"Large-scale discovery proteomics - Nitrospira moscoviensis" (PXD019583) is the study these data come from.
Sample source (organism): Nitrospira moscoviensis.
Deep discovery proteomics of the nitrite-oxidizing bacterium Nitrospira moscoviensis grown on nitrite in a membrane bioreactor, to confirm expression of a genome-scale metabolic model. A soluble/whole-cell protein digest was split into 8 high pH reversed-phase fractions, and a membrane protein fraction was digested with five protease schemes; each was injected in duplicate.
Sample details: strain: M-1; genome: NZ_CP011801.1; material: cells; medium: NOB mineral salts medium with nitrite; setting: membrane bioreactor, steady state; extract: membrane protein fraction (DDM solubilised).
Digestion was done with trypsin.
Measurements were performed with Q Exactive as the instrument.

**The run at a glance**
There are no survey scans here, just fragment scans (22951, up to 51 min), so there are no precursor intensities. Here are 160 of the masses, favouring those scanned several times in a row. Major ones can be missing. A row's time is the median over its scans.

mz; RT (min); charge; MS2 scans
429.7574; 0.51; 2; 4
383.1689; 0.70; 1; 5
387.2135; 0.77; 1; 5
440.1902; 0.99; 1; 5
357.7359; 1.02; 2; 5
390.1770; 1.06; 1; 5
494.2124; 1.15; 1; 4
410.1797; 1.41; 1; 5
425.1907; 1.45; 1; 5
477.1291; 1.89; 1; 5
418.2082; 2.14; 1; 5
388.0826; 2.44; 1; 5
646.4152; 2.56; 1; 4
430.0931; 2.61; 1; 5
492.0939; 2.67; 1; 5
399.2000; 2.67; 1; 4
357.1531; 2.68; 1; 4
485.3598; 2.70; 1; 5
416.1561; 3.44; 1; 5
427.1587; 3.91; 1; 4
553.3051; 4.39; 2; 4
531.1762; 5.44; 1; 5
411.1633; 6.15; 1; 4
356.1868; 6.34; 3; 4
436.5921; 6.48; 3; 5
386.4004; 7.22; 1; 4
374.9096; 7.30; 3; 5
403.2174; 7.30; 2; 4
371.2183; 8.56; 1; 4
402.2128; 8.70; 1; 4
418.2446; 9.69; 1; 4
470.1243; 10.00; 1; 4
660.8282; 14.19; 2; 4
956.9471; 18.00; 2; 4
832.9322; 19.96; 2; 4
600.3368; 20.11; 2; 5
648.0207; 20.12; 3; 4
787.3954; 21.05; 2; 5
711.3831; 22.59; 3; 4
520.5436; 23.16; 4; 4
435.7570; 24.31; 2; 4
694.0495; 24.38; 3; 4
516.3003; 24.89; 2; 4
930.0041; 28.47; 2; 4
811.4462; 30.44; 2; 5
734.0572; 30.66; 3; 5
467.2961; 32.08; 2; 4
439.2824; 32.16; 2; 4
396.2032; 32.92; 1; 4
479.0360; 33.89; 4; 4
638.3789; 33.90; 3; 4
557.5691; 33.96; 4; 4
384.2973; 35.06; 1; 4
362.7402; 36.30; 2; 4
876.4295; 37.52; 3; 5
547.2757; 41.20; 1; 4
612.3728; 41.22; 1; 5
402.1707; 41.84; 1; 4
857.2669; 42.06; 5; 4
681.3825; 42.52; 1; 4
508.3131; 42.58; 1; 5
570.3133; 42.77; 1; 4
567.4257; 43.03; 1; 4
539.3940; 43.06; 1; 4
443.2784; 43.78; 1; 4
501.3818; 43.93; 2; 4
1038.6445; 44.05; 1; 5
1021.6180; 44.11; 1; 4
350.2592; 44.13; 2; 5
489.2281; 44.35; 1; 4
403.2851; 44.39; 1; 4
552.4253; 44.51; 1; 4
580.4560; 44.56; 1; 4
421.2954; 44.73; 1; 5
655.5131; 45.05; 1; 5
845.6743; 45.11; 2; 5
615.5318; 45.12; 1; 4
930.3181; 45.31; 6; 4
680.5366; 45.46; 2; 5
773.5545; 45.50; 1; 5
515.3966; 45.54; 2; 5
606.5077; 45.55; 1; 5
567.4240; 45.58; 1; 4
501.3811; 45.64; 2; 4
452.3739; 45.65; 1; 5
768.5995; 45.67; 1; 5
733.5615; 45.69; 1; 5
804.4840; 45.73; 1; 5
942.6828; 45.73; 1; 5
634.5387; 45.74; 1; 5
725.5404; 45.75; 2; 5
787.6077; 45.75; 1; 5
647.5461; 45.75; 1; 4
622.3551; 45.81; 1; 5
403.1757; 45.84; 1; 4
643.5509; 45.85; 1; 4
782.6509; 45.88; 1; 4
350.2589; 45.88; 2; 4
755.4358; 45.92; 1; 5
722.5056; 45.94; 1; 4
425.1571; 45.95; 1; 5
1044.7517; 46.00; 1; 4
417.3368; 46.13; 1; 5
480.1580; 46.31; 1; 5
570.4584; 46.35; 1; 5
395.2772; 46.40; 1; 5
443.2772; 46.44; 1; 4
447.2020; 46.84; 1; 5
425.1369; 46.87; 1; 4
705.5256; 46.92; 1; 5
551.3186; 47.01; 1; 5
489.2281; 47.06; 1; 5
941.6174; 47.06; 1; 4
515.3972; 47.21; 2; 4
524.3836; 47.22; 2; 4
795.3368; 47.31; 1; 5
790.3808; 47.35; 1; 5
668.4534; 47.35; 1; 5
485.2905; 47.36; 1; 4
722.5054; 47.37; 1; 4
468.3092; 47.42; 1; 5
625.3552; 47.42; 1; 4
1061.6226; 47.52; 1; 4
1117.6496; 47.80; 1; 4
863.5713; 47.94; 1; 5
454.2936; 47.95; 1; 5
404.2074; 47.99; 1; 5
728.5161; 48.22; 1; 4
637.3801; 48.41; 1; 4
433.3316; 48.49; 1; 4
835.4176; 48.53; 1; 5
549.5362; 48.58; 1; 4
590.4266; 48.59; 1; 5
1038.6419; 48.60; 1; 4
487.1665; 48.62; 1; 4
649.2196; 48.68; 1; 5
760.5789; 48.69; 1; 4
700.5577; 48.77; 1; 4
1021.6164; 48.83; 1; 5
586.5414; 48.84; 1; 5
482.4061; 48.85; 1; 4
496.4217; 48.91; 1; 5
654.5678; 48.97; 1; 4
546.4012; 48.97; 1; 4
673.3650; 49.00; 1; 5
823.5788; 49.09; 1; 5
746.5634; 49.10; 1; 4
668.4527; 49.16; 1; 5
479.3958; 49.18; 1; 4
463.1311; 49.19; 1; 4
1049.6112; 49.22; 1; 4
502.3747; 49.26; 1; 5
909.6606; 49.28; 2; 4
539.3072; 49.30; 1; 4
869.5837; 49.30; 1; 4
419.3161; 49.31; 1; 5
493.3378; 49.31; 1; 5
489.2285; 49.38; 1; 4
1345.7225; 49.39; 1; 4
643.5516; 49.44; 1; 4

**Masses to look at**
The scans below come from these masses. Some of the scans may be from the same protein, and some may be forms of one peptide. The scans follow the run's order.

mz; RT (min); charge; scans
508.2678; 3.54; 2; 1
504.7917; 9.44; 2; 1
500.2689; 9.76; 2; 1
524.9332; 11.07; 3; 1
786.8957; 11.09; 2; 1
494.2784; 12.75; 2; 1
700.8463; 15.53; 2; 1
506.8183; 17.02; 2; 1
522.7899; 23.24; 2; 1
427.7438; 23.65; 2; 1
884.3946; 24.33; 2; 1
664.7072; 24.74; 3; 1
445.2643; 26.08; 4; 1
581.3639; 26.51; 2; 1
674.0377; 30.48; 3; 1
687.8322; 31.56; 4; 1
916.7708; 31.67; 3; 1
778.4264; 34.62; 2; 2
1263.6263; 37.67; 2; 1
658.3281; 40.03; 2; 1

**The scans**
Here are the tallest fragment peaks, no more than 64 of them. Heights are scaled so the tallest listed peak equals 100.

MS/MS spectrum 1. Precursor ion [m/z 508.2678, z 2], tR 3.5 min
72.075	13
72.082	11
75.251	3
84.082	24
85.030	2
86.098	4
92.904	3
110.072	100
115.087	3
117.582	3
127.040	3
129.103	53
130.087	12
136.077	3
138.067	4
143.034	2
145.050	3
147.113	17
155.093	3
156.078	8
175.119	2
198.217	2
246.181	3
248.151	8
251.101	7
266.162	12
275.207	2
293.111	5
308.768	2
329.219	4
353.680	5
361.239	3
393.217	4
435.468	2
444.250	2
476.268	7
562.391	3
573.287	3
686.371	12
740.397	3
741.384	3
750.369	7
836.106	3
Marked peaks:
- y1 +K, 147.113
- y2 +V, 246.181
- y3 +M(ox), 393.217
- y6 +LED, 750.369
- b2 +HK, 266.162
- y1-H2O, 129.103
- y1-NH3, 130.087
- y3-CH4SO, 329.219
- y5-CH4SO, 573.287
- y6-CH4SO, 686.371
- b2-H2O, 248.151
- b3-H2O, 361.239
- p-CH4SO++, 476.268
- imm(V), 72.082
- imm(K-NH3), 84.082
- imm(L/I), 86.098
- imm(H), 110.072
Plausible peptides:
* HKLEDM(ox)VK	0.99

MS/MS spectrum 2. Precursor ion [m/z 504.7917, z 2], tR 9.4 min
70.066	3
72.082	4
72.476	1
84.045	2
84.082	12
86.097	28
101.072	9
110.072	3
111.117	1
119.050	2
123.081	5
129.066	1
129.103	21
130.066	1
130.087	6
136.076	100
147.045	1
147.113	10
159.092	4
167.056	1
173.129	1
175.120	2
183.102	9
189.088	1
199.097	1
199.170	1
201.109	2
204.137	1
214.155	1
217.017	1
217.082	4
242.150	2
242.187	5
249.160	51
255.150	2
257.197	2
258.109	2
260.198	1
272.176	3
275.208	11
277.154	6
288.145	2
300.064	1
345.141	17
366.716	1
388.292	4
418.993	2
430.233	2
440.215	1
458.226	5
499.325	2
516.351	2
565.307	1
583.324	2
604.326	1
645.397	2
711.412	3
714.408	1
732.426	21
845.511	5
Marked peaks:
- y1 +K, 147.113
- y2 +K, 275.208
- y3 +I, 388.292
- y4 +Q, 516.351
- y5 +E, 645.397
- y6 +S, 732.426
- y6++, 366.716
- y7 +L, 845.511
- b2 +YL, 277.154
- y1-H2O, 129.103
- y1-NH3, 130.087
- y2-H2O, 257.197
- y4-NH3, 499.325
- a2, 249.160
- int SE-CO, 189.088
- int QI-CO, 214.155
- int SE, 217.082
- int QI, 242.150
- int IK, 242.187
- int EQ, 258.109
- int SEQ, 345.141
- int LSEQ, 458.226
- imm(E-H2O), 84.045
- imm(K-NH3), 84.082
- imm(L/I), 86.097
- imm(Q), 101.072
- imm(Y), 136.076
Plausible peptides:
* YLSEQIKK	0.99

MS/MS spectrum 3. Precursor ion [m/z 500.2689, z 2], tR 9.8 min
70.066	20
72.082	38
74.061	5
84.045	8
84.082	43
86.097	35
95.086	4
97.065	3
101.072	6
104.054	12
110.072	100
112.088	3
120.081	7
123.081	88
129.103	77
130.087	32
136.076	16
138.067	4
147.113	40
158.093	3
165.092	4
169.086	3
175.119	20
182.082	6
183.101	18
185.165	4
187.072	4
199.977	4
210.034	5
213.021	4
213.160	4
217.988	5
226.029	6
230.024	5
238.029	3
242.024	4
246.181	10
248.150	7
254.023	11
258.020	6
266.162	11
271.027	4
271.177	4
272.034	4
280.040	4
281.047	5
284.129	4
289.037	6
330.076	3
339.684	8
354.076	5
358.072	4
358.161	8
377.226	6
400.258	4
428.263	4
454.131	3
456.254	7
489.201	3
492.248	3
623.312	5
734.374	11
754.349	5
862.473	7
Compared with scan 1, the neutral mass is about 16.00 Da lighter. Recurring here: scan 1's b2, y1 and y2. Shifted by that mass: that scan's y3 to 377.226, y6 to 734.374.
Marked peaks:
- y1 +K, 147.113
- y2 +V, 246.181
- y3 +M, 377.226
- y4 +D, 492.248
- y6 +LE, 734.374
- y7 +K, 862.473
- b2 +HK, 266.162
- b5 +LED, 623.312
- b6 +M, 754.349
- y1-H2O, 129.103
- y1-NH3, 130.087
- b2-H2O, 248.150
- int LED, 358.161
- int LEDM, 489.201
- imm(V), 72.082
- imm(E-H2O), 84.045
- imm(K-NH3), 84.082
- imm(L/I), 86.097
- imm(M), 104.054
- imm(H), 110.072
Plausible peptides:
* HKLEDMVK	0.99

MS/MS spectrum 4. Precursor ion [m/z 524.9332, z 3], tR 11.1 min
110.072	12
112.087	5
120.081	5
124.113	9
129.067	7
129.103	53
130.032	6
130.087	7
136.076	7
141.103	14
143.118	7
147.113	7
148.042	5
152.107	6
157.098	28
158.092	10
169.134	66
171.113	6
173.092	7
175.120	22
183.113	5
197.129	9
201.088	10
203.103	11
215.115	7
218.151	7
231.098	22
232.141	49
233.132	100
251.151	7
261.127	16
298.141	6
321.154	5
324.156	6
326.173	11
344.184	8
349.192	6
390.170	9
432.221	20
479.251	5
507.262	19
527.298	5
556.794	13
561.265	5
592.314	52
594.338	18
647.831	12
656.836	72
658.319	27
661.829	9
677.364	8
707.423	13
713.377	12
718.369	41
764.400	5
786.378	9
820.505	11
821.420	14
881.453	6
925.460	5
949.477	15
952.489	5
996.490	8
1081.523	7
Marked peaks:
- y1 +R, 175.120
- y2 +G, 232.141
- y4 +AE, 432.221
- y5 +E, 561.265
- y6 +P, 658.319
- y7 +Q, 786.378
- y9++ +AR, 507.262
- y10++ +V, 556.794
- y11++ +A, 592.314
- y12++ +E, 656.836
- y13++ +I, 713.377
- b2 +M(ox)I, 261.127
- b3 +E, 390.170
- y1-NH3, 158.092
- y2-NH3, 215.115
- y9-NH3, 996.490
- y12-H2O++, 647.831
- b2-CH4SO, 197.129
- b3-CH4SO, 326.173
- a2, 233.132
- int AV-CO, 143.118
- int AV, 171.113
- int EA-CO, 173.092
- int EA, 201.088
- int PEA, 298.141
- imm(R-NH3), 112.087
Plausible peptides:
* M(ox)IEAVARQPEAEGR	0.99
Looks chimeric with: VGAGSGGTLMAK [z=2] - y1 147.113, b2 157.098, y2 218.151, y3 349.192, y7 677.364, y8 764.400, y9 821.420, y11 949.477

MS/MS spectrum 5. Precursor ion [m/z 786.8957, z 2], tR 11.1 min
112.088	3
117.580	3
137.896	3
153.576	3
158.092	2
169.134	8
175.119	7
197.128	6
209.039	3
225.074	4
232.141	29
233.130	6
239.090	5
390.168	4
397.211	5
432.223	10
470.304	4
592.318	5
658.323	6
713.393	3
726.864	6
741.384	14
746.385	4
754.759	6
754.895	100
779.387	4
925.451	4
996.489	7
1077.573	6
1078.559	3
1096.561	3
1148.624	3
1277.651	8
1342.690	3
Same neutral mass as scan 4, at another charge and at about the same time. Shared peaks include scan 4's b3, y1, y2, y4, y6 and y11++.
Marked peaks:
- y1 +R, 175.119
- y2 +G, 232.141
- y4 +AE, 432.223
- y6 +PE, 658.323
- y11++, 592.318
- b3 +M(ox)IE, 390.168
- y1-NH3, 158.092
- y8-NH3, 925.451
- y9-NH3, 996.489
- b2-CH4SO, 197.128
- b4-CH4SO, 397.211
- b10-CH4SO, 1077.573
- b12-CH4SO, 1277.651
- a2, 233.130
- p-CH4SO++, 754.895
- imm(R-NH3), 112.088
Plausible peptides:
* M(ox)IEAVARQPEAEGR	0.90

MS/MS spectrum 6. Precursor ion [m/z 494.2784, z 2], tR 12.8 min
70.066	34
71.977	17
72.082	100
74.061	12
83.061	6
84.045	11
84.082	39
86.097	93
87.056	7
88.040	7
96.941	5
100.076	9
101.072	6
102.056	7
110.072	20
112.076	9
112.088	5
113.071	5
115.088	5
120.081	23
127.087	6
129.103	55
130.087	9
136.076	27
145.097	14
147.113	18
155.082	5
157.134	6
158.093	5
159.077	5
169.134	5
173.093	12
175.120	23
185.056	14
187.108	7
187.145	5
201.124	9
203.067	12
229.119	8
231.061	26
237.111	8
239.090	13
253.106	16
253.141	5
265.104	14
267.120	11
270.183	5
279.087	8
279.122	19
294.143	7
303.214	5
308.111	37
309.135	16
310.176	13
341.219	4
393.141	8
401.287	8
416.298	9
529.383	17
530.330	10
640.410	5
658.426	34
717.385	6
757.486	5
Marked peaks:
- y1 +K, 147.113
- y2 +R, 303.214
- y3 +L, 416.298
- y4 +L, 529.383
- y5 +E, 658.426
- b2 +DD, 231.061
- y1-H2O, 129.103
- y1-NH3, 130.087
- y5-H2O, 640.410
- a1, 88.040
- a2, 203.067
- imm(V), 72.082
- imm(E-H2O), 84.045
- imm(K-NH3), 84.082
- imm(L/I), 86.097
- imm(E), 102.056
- imm(R-NH3), 112.088
Plausible peptides:
* DDVELLRK	0.99

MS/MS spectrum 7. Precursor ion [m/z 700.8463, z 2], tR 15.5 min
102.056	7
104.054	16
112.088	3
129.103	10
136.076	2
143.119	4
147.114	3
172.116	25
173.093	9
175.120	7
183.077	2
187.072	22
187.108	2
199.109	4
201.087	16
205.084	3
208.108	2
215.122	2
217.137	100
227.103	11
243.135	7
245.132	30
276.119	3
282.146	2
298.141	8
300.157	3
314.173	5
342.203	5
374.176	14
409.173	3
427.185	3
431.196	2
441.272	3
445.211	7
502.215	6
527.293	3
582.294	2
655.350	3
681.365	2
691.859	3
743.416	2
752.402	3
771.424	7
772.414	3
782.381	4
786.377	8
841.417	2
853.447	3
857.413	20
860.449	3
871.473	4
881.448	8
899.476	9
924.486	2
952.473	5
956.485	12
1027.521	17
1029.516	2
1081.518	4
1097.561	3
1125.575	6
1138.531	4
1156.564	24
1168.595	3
Marked peaks:
- y2 +EG, 205.084
- y3 +A, 276.119
- y5 +PE, 502.215
- y7 +RQ, 786.377
- y8 +A, 857.413
- y9 +V, 956.485
- y10 +A, 1027.521
- y11 +E, 1156.564
- b2 +MI, 245.132
- b3 +E, 374.176
- b4 +A, 445.211
- b7 +VAR, 771.424
- b8 +Q, 899.476
- b10 +PE, 1125.575
- y2-H2O, 187.072
- a2, 217.137
- int EA-CO, 173.093
- int EA-H2O, 183.077
- int PE-CO, 199.109
- int EA, 201.087
- int PE, 227.103
- int IE, 243.135
- int EAV-H2O, 282.146
- int PEA, 298.141
- int EAV, 300.157
- int IEA, 314.173
- int PEAE, 427.185
- imm(E), 102.056
- imm(M), 104.054
- imm(R-NH3), 112.088
Plausible peptides:
* MIEAVARQPEAEG	0.99

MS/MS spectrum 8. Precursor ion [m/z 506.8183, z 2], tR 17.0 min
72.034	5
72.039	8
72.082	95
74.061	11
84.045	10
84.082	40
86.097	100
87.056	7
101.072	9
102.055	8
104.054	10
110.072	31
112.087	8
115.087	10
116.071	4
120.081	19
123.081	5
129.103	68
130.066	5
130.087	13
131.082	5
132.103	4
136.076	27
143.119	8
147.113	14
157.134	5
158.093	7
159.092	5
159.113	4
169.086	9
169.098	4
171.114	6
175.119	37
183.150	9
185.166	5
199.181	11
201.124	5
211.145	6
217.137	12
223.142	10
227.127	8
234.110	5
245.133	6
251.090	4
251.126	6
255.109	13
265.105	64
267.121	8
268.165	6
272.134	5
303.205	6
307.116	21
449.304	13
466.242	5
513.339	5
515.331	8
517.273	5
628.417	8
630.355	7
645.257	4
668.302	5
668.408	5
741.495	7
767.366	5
Marked peaks:
- y1 +R, 175.119
- y5, 515.331
- y6 +I, 628.417
- y7 +L, 741.495
- y8++ +R, 449.304
- b2 +DR, 272.134
- b6, 668.408
- y1-NH3, 158.093
- b2-NH3, 255.109
- imm(V), 72.082
- imm(L/I), 86.097
- imm(R-NH3), 112.087
Plausible peptides:
* DRLIGIVAR	0.99

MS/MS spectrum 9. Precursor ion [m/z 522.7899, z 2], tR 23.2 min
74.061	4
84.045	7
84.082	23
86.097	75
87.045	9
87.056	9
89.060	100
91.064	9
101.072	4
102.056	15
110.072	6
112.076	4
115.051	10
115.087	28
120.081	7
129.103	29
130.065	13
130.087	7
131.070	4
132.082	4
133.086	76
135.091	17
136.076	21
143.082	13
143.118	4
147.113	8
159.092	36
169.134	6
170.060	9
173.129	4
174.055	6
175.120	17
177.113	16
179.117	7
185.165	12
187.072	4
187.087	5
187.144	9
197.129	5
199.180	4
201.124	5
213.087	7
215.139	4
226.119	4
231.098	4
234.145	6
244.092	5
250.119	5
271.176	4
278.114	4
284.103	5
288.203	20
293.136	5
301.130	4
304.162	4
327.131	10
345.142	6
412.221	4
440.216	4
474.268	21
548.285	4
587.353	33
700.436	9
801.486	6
Marked peaks:
- y1 +R, 175.120
- y2 +L, 288.203
- y4 +GE, 474.268
- y5 +L, 587.353
- y6 +I, 700.436
- y7 +T, 801.486
- b2 +GG, 115.051
- b3 +E, 244.092
- b4 +T, 345.142
- y2-NH3, 271.176
- b4-H2O, 327.131
- b5-H2O, 440.216
- a2, 87.056
- imm(T), 74.061
- imm(E-H2O), 84.045
- imm(L/I), 86.097
- imm(E), 102.056
Plausible peptides:
* GGETILGELR	0.99

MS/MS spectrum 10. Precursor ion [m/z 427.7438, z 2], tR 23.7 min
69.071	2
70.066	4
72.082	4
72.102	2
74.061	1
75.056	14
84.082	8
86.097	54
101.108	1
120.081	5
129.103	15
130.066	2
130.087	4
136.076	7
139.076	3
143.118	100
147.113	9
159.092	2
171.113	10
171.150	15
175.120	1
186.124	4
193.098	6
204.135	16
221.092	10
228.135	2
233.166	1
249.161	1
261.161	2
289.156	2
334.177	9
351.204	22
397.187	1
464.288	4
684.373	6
Marked peaks:
- y1 +K, 147.113
- y2 +G, 204.135
- y3 +F, 351.204
- y4 +I, 464.288
- y6 +GY, 684.373
- b2 +GI, 171.113
- b3 +G, 228.135
- y1-H2O, 129.103
- y1-NH3, 130.087
- y2-H2O, 186.124
- y3-NH3, 334.177
- a2, 143.118
- int GY-CO, 193.098
- int GY, 221.092
- int IF-CO, 233.166
- int IF, 261.161
- imm(K-NH3), 84.082
- imm(L/I), 86.097
- imm(K), 101.108
- imm(F), 120.081
- imm(Y), 136.076
Plausible peptides:
* GIGYIFGK	0.99

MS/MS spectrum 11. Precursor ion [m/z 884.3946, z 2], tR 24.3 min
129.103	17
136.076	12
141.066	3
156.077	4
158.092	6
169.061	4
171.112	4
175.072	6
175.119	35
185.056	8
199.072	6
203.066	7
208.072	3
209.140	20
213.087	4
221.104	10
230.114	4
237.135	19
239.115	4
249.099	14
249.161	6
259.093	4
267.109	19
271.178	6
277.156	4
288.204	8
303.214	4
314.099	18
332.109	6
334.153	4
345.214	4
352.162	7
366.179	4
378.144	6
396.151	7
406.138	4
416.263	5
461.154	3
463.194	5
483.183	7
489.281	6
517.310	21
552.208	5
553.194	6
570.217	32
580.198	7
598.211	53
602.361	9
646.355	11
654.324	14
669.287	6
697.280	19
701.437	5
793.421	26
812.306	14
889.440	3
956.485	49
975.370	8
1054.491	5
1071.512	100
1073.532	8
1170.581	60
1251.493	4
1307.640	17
Marked peaks:
- y1 +R, 175.119
- y2 +L, 288.204
- y3 +Q, 416.263
- y4 +T, 517.310
- y5 +E, 646.355
- y6 +F, 793.421
- y7 +Y, 956.485
- y8 +D, 1071.512
- y9 +V, 1170.581
- y10 +H, 1307.640
- y10++, 654.324
- b2 +DS, 203.066
- b3 +E, 332.109
- b4 +E, 461.154
- b5 +H, 598.211
- b6 +V, 697.280
- b7 +D, 812.306
- b8 +Y, 975.370
- b10 +FE, 1251.493
- y1-NH3, 158.092
- y2-NH3, 271.178
- y8-NH3, 1054.491
- b2-H2O, 185.056
- b3-H2O, 314.099
- b5-H2O, 580.198
- a2, 175.072
- a5, 570.217
- a6, 669.287
- int HV-CO, 209.140
- int TQ, 230.114
- int HV, 237.135
- int EH-CO, 239.115
- int EH-H2O, 249.099
- int EE, 259.093
- int EH, 267.109
- int HVD, 352.162
- int EHV, 366.179
- int EEH-H2O, 378.144
- int EEH, 396.151
- int SEEH, 483.183
- imm(Y), 136.076
Plausible peptides:
* DSEEHVDYFETQLR	0.99

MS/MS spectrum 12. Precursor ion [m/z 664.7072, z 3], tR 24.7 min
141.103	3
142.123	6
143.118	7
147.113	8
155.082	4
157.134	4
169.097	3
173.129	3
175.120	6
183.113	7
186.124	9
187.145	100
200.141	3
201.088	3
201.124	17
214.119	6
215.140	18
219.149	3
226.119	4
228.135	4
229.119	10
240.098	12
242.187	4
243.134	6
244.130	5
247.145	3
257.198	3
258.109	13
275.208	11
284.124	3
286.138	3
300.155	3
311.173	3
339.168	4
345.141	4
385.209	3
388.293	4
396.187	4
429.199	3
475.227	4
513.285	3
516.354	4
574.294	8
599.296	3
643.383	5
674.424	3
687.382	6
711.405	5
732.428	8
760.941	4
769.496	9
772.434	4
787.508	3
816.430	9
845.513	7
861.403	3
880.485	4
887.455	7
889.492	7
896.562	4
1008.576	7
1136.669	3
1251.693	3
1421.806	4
Compared with scan 2, this peptide measures about 983.53 Da heavier. Recurring here: that scan's y1, y2, y3, y4, y6 and y7.
Marked peaks:
- y1 +K, 147.113
- y2 +K, 275.208
- y3 +I, 388.293
- y4 +Q, 516.354
- y6 +SE, 732.428
- y7 +L, 845.513
- y8 +Y, 1008.576
- y9 +K, 1136.669
- y10 +D, 1251.693
- y12 +GL, 1421.806
- y12++, 711.405
- y13++ +V, 760.941
- y15++ +EQ, 889.492
- b2 +TI, 215.140
- y2-H2O, 257.198
- y15-H2O++, 880.485
- a2, 187.145
- int LS-CO, 173.129
- int LS-H2O, 183.113
- int QV-CO, 200.141
- int LS, 201.124
- int QV, 228.135
- int LD, 229.119
- int EQ-H2O, 240.098
- int IK, 242.187
- int IE, 243.134
- int DK, 244.130
- int EQ, 258.109
- int SEQ, 345.141
- int VGLD, 385.209
Plausible peptides:
* TIEQVGLDKYLSEQIKK	0.99

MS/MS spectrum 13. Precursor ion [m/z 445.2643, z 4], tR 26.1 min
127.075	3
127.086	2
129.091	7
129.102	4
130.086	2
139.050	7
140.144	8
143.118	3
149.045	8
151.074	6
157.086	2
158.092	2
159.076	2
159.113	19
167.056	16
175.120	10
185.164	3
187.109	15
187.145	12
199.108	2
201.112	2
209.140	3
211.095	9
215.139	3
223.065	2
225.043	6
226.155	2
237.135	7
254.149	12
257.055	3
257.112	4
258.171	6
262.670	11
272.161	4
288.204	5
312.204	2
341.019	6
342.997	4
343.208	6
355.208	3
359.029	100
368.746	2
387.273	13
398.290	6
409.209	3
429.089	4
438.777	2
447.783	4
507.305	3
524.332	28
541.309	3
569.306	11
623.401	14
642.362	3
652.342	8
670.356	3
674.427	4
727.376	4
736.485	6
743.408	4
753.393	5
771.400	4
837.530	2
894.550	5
Marked peaks:
- y1 +R, 175.120
- y2 +L, 288.204
- y3 +V, 387.273
- y4 +H, 524.332
- y4++, 262.670
- y5 +V, 623.401
- y5++, 312.204
- y6 +L, 736.485
- y6++, 368.746
- y7 +T, 837.530
- y8 +G, 894.550
- y8++, 447.783
- b2 +SV, 187.109
- b3 +R, 343.208
- b5 +PE, 569.306
- b6 +T, 670.356
- b7 +T, 771.400
- y1-NH3, 158.092
- y4-NH3, 507.305
- y8-H2O++, 438.777
- b6-H2O, 652.342
- b7-H2O, 753.393
- a2, 159.113
- a5, 541.309
- a6, 642.362
- a7, 743.408
- int TLG-H2O, 254.149
- int TLG, 272.161
Plausible peptides:
* SVRPETTLGTLVHVLR	0.99

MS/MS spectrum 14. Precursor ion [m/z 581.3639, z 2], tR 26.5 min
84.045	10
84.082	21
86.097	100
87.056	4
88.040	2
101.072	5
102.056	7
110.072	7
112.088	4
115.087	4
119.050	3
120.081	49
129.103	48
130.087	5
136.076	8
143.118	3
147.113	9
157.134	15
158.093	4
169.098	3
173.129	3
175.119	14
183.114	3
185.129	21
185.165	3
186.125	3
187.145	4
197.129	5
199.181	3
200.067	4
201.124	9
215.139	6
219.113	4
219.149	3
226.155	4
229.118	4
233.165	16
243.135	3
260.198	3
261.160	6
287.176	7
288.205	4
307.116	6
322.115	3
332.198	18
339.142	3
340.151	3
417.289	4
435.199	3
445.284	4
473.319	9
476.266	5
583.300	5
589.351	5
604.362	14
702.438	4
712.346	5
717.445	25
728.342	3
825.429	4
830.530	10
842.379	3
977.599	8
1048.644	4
Marked peaks:
- y1 +K, 147.113
- y4 +GLR, 473.319
- y5 +M, 604.362
- y6 +I, 717.445
- y7 +I, 830.530
- y8 +F, 977.599
- y9 +A, 1048.644
- b2 +IA, 185.129
- b3 +F, 332.198
- b4 +I, 445.284
- y1-H2O, 129.103
- y1-NH3, 130.087
- a2, 157.134
- a4, 417.289
- int AF, 219.113
- int FI-CO, 233.165
- int FI, 261.160
- imm(K-NH3), 84.082
- imm(L/I), 86.097
- imm(R-NH3), 112.088
- imm(F), 120.081
Plausible peptides:
* IAFIIMGLRK	0.99

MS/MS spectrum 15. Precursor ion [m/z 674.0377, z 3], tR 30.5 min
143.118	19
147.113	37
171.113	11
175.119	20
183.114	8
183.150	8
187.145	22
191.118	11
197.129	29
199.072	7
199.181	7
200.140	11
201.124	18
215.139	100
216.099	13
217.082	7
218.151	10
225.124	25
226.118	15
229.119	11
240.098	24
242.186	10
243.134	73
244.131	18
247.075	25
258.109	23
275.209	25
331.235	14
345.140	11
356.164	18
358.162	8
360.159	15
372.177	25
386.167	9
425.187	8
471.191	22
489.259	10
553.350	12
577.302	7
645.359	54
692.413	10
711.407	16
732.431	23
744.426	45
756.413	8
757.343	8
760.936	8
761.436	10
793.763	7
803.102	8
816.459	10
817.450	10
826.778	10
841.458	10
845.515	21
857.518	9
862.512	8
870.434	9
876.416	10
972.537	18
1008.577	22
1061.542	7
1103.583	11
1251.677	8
Relative to scan 12, this peptide measures about 27.99 Da heavier. Shared peaks include scan 12's y1, y2, y6, y7, y8, y12++ and y13++. Shifted by that mass: scan 12's b2 to 243.134.
Marked peaks:
- y1 +K, 147.113
- y2 +K, 275.209
- y6, 732.431
- y7 +L, 845.515
- y8 +Y, 1008.577
- y12++, 711.407
- y13++ +V, 760.936
- b2 +(fo)-TI, 243.134
- b3 +E, 372.177
- y14-NH3++, 816.459
- b2-H2O, 225.124
- a2, 215.139
- int SEQ, 345.140
- y13++ M+1, 761.436
Plausible peptides:
* (fo)-TIEQVGLDKYLSEQIKK	0.85

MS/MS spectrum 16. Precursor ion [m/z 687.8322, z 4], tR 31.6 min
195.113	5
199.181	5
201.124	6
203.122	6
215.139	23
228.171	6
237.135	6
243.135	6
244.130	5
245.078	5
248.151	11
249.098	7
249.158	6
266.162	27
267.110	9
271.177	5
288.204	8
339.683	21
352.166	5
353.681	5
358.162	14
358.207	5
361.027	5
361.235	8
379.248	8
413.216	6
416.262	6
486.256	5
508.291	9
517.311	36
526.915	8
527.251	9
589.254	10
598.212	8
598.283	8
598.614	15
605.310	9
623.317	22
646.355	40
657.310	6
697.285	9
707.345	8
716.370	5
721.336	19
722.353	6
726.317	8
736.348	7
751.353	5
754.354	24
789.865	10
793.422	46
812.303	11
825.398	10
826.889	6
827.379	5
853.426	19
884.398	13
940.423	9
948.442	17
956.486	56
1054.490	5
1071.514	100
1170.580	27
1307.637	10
Relative to scan 11, the neutral mass is about 980.53 Da heavier. Shared peaks include scan 11's y3, y4, y5, y6, y7, y8, y9 and y10.
Marked peaks:
- y2 +LR, 288.204
- y3 +Q, 416.262
- y4 +T, 517.311
- y5 +E, 646.355
- y6 +F, 793.422
- y7 +Y, 956.486
- y8 +D, 1071.514
- y9 +V, 1170.580
- y10 +H, 1307.637
- y13++ +SEE, 826.889
- y14++ +D, 884.398
- y15++ +K, 948.442
- b2 +HK, 266.162
- b3 +L, 379.248
- b4 +E, 508.291
- b5 +D, 623.317
- b6 +M, 754.354
- b7 +V, 853.426
- b12++, 721.336
- b13++ +H, 789.865
- b13+++, 526.915
- b15+++ +VD, 598.283
- y2-NH3, 271.177
- y8-NH3, 1054.490
- y8-H2O++, 527.251
- b2-H2O, 248.151
- b3-H2O, 361.235
- b5-H2O, 605.310
- b6-H2O, 736.348
- int LE-CO, 215.139
- int VK, 228.171
- int HV, 237.135
- int LE, 243.135
- int KD, 244.130
- int ED, 245.078
- int EH-H2O, 249.098
- int EH, 267.110
- int HVD, 352.166
- int LED, 358.162
- int KLED, 486.256
- b15+++ M+1, 598.614
Plausible peptides:
* HKLEDMVKDSEEHVDYFETQLR	0.99

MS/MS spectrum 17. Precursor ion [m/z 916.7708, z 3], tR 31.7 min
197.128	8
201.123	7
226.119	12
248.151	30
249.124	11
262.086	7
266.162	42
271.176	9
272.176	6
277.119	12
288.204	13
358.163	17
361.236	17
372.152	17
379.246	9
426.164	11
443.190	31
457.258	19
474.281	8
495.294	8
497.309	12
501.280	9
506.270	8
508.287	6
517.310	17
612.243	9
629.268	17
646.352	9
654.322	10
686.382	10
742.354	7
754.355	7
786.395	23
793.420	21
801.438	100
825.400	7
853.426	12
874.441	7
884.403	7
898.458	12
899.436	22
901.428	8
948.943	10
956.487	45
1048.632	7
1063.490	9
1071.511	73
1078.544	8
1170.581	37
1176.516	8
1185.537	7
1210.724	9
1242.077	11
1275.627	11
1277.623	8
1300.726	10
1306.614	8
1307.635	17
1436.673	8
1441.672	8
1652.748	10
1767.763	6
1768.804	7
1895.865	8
The same neutral mass as scan 16, in a different charge state and at about the same time. Recurring here: that scan's y4, y5, y6, y7, y8, y9, y10 and y14++.
Marked peaks:
- y2 +LR, 288.204
- y4 +TQ, 517.310
- y5 +E, 646.352
- y6 +F, 793.420
- y7 +Y, 956.487
- y8 +D, 1071.511
- y9 +V, 1170.581
- y10 +H, 1307.635
- y10++, 654.322
- y11 +E, 1436.673
- y13 +SE, 1652.748
- y14 +D, 1767.763
- y14++, 884.403
- y15 +K, 1895.865
- y17++ +MV, 1063.490
- y19++ +ED, 1185.537
- y20++ +L, 1242.077
- b2 +HK, 266.162
- b3 +L, 379.246
- b4 +E, 508.287
- b6 +DM, 754.355
- b7 +V, 853.426
- b12, 1441.672
- y2-NH3, 271.176
- y19-H2O++, 1176.516
- b2-H2O, 248.151
- b3-H2O, 361.236
- b9-H2O, 1078.544
- int FE-CO, 249.124
- int FE, 277.119
- int LED, 358.163
- int DYF, 426.164
Plausible peptides:
* HKLEDMVKDSEEHVDYFETQLR	0.99

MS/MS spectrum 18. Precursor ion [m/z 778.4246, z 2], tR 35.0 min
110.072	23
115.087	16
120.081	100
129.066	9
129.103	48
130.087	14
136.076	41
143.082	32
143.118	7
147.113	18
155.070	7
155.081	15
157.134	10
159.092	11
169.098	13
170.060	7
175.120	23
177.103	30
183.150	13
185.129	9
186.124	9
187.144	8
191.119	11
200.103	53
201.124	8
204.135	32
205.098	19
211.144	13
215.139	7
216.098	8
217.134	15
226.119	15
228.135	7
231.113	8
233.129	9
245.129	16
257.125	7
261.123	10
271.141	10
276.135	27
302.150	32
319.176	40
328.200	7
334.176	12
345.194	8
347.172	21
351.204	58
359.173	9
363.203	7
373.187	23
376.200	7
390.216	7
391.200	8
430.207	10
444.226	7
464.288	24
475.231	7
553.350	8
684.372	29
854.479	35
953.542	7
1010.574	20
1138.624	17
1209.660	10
Relative to scan 10, this peptide measures about 701.36 Da heavier. Shared peaks include that scan's y1, y2, y3, y4 and y6.
Marked peaks:
- y1 +K, 147.113
- y2 +G, 204.135
- y3 +F, 351.204
- y4 +I, 464.288
- y6 +GY, 684.372
- y8 +GI, 854.479
- y9 +V, 953.542
- y10 +G, 1010.574
- y12 +GA, 1138.624
- y13 +A, 1209.660
- b2 +AA, 143.082
- b3 +G, 200.103
- b4 +F, 347.172
- b6 +AG, 475.231
- y1-H2O, 129.103
- y1-NH3, 130.087
- y2-H2O, 186.124
- y3-NH3, 334.176
- a2, 115.087
- a4, 319.176
- int AG, 129.066
- int GF-CO, 177.103
- int GF, 205.098
- int AGV, 228.135
- int AGAG, 257.125
- int AGF, 276.135
- int GIGY, 391.200
- imm(F), 120.081
- imm(Y), 136.076
Plausible peptides:
* AAGFAGAGVGIGYIFGK	0.90

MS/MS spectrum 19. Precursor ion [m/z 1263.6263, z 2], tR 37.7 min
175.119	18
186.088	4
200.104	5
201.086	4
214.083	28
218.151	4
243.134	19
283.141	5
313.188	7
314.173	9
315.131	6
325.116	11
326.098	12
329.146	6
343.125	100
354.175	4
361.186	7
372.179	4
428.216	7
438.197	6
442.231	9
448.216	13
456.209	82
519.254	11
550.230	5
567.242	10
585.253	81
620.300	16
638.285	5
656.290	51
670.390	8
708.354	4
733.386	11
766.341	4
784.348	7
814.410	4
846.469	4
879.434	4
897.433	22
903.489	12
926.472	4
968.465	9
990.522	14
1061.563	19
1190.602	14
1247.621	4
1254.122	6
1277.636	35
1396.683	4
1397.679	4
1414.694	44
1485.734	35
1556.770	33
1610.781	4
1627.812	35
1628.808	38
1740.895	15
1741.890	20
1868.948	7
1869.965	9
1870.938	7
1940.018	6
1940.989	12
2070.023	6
Marked peaks: none made
Plausible peptides: unknown

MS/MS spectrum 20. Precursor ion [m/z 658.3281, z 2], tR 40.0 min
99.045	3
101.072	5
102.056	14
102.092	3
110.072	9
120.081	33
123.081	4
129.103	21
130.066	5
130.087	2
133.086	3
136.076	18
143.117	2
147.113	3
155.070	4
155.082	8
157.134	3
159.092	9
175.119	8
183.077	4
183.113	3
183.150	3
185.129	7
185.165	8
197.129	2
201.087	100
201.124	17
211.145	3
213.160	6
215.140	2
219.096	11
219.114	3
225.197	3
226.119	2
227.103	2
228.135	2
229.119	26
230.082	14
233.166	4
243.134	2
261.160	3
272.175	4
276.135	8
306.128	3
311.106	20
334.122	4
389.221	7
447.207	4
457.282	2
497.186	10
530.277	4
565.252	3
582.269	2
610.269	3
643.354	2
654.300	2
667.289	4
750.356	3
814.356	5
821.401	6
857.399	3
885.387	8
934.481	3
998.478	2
Marked peaks:
- y2 +EA, 219.096
- b2 +YM(ox), 311.106
- b3 +W, 497.186
- b4 +I, 610.269
- b5 +G, 667.289
- b6 +F, 814.356
- b7 +A, 885.387
- b8 +L, 998.478
- y2-H2O, 201.087
- b6-CH4SO, 750.356
- b7-CH4SO, 821.401
- b8-CH4SO, 934.481
- a4, 582.269
- a7, 857.399
- int AL-CO, 157.134
- int AL, 185.129
- int LV-CO, 185.165
- int VE-CO, 201.124
- int LV, 213.160
- int FA, 219.114
- int VE, 229.119
- int GFA, 276.135
- int M(ox)W-CO, 306.128
- int M(ox)W, 334.122
- int M(ox)WI, 447.207
- imm(E), 102.056
- imm(F), 120.081
- imm(Y), 136.076
- imm(W), 159.092
Plausible peptides:
* YM(ox)WIGFALVEA	0.99

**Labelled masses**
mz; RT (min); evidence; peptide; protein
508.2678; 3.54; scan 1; HKLEDM(ox)VK; bfrA
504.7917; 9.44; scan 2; YLSEQIKK; bfrA
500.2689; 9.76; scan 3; HKLEDMVK; bfrA
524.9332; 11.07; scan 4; M(ox)IEAVARQPEAEGR; atpE
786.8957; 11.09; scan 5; M(ox)IEAVARQPEAEGR; atpE
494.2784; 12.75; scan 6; DDVELLRK; bfrA
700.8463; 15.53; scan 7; MIEAVARQPEAEG; atpE
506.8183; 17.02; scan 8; DRLIGIVAR; CBS domain-containing protein (A0A0K2GH30)
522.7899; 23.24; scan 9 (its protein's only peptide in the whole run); GGETILGELR; psd (rests on one peptide)
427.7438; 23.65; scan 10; GIGYIFGK; atpE
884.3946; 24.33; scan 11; DSEEHVDYFETQLR; bfrA
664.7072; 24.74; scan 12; TIEQVGLDKYLSEQIKK; bfrA
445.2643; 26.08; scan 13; SVRPETTLGTLVHVLR; CBS domain-containing protein (A0A0K2GH30)
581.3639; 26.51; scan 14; IAFIIMGLRK; atpE
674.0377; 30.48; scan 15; (fo)-TIEQVGLDKYLSEQIKK; bfrA
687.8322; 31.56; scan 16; HKLEDMVKDSEEHVDYFETQLR; bfrA
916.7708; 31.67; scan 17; HKLEDMVKDSEEHVDYFETQLR; bfrA
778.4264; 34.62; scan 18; AAGFAGAGVGIGYIFGK; atpE
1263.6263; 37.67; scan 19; not assigned; -
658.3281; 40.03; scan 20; YM(ox)WIGFALVEA; atpE

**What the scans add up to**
- Scans 1, 2, 3, 6, 11, 12, 15, 16 and 17: 6 peptides of Bacterioferritin (bfrA, A0A0K2G9N6). These scans cover residues 96-103 and 118-156 of its 156 residues.
- Scans 4, 5, 7, 10, 14, 18 and 20: 6 peptides of ATP synthase subunit c (atpE, A0A0K2GHY7). These scans cover residues 5-35, 39-49 and 57-66 of its 66 residues.
- Scans 8 and 13: 2 peptides of CBS domain-containing protein (NITMOv2_3859, A0A0K2GH30). These scans cover residues 94-109 and 123-131 of its 147 residues.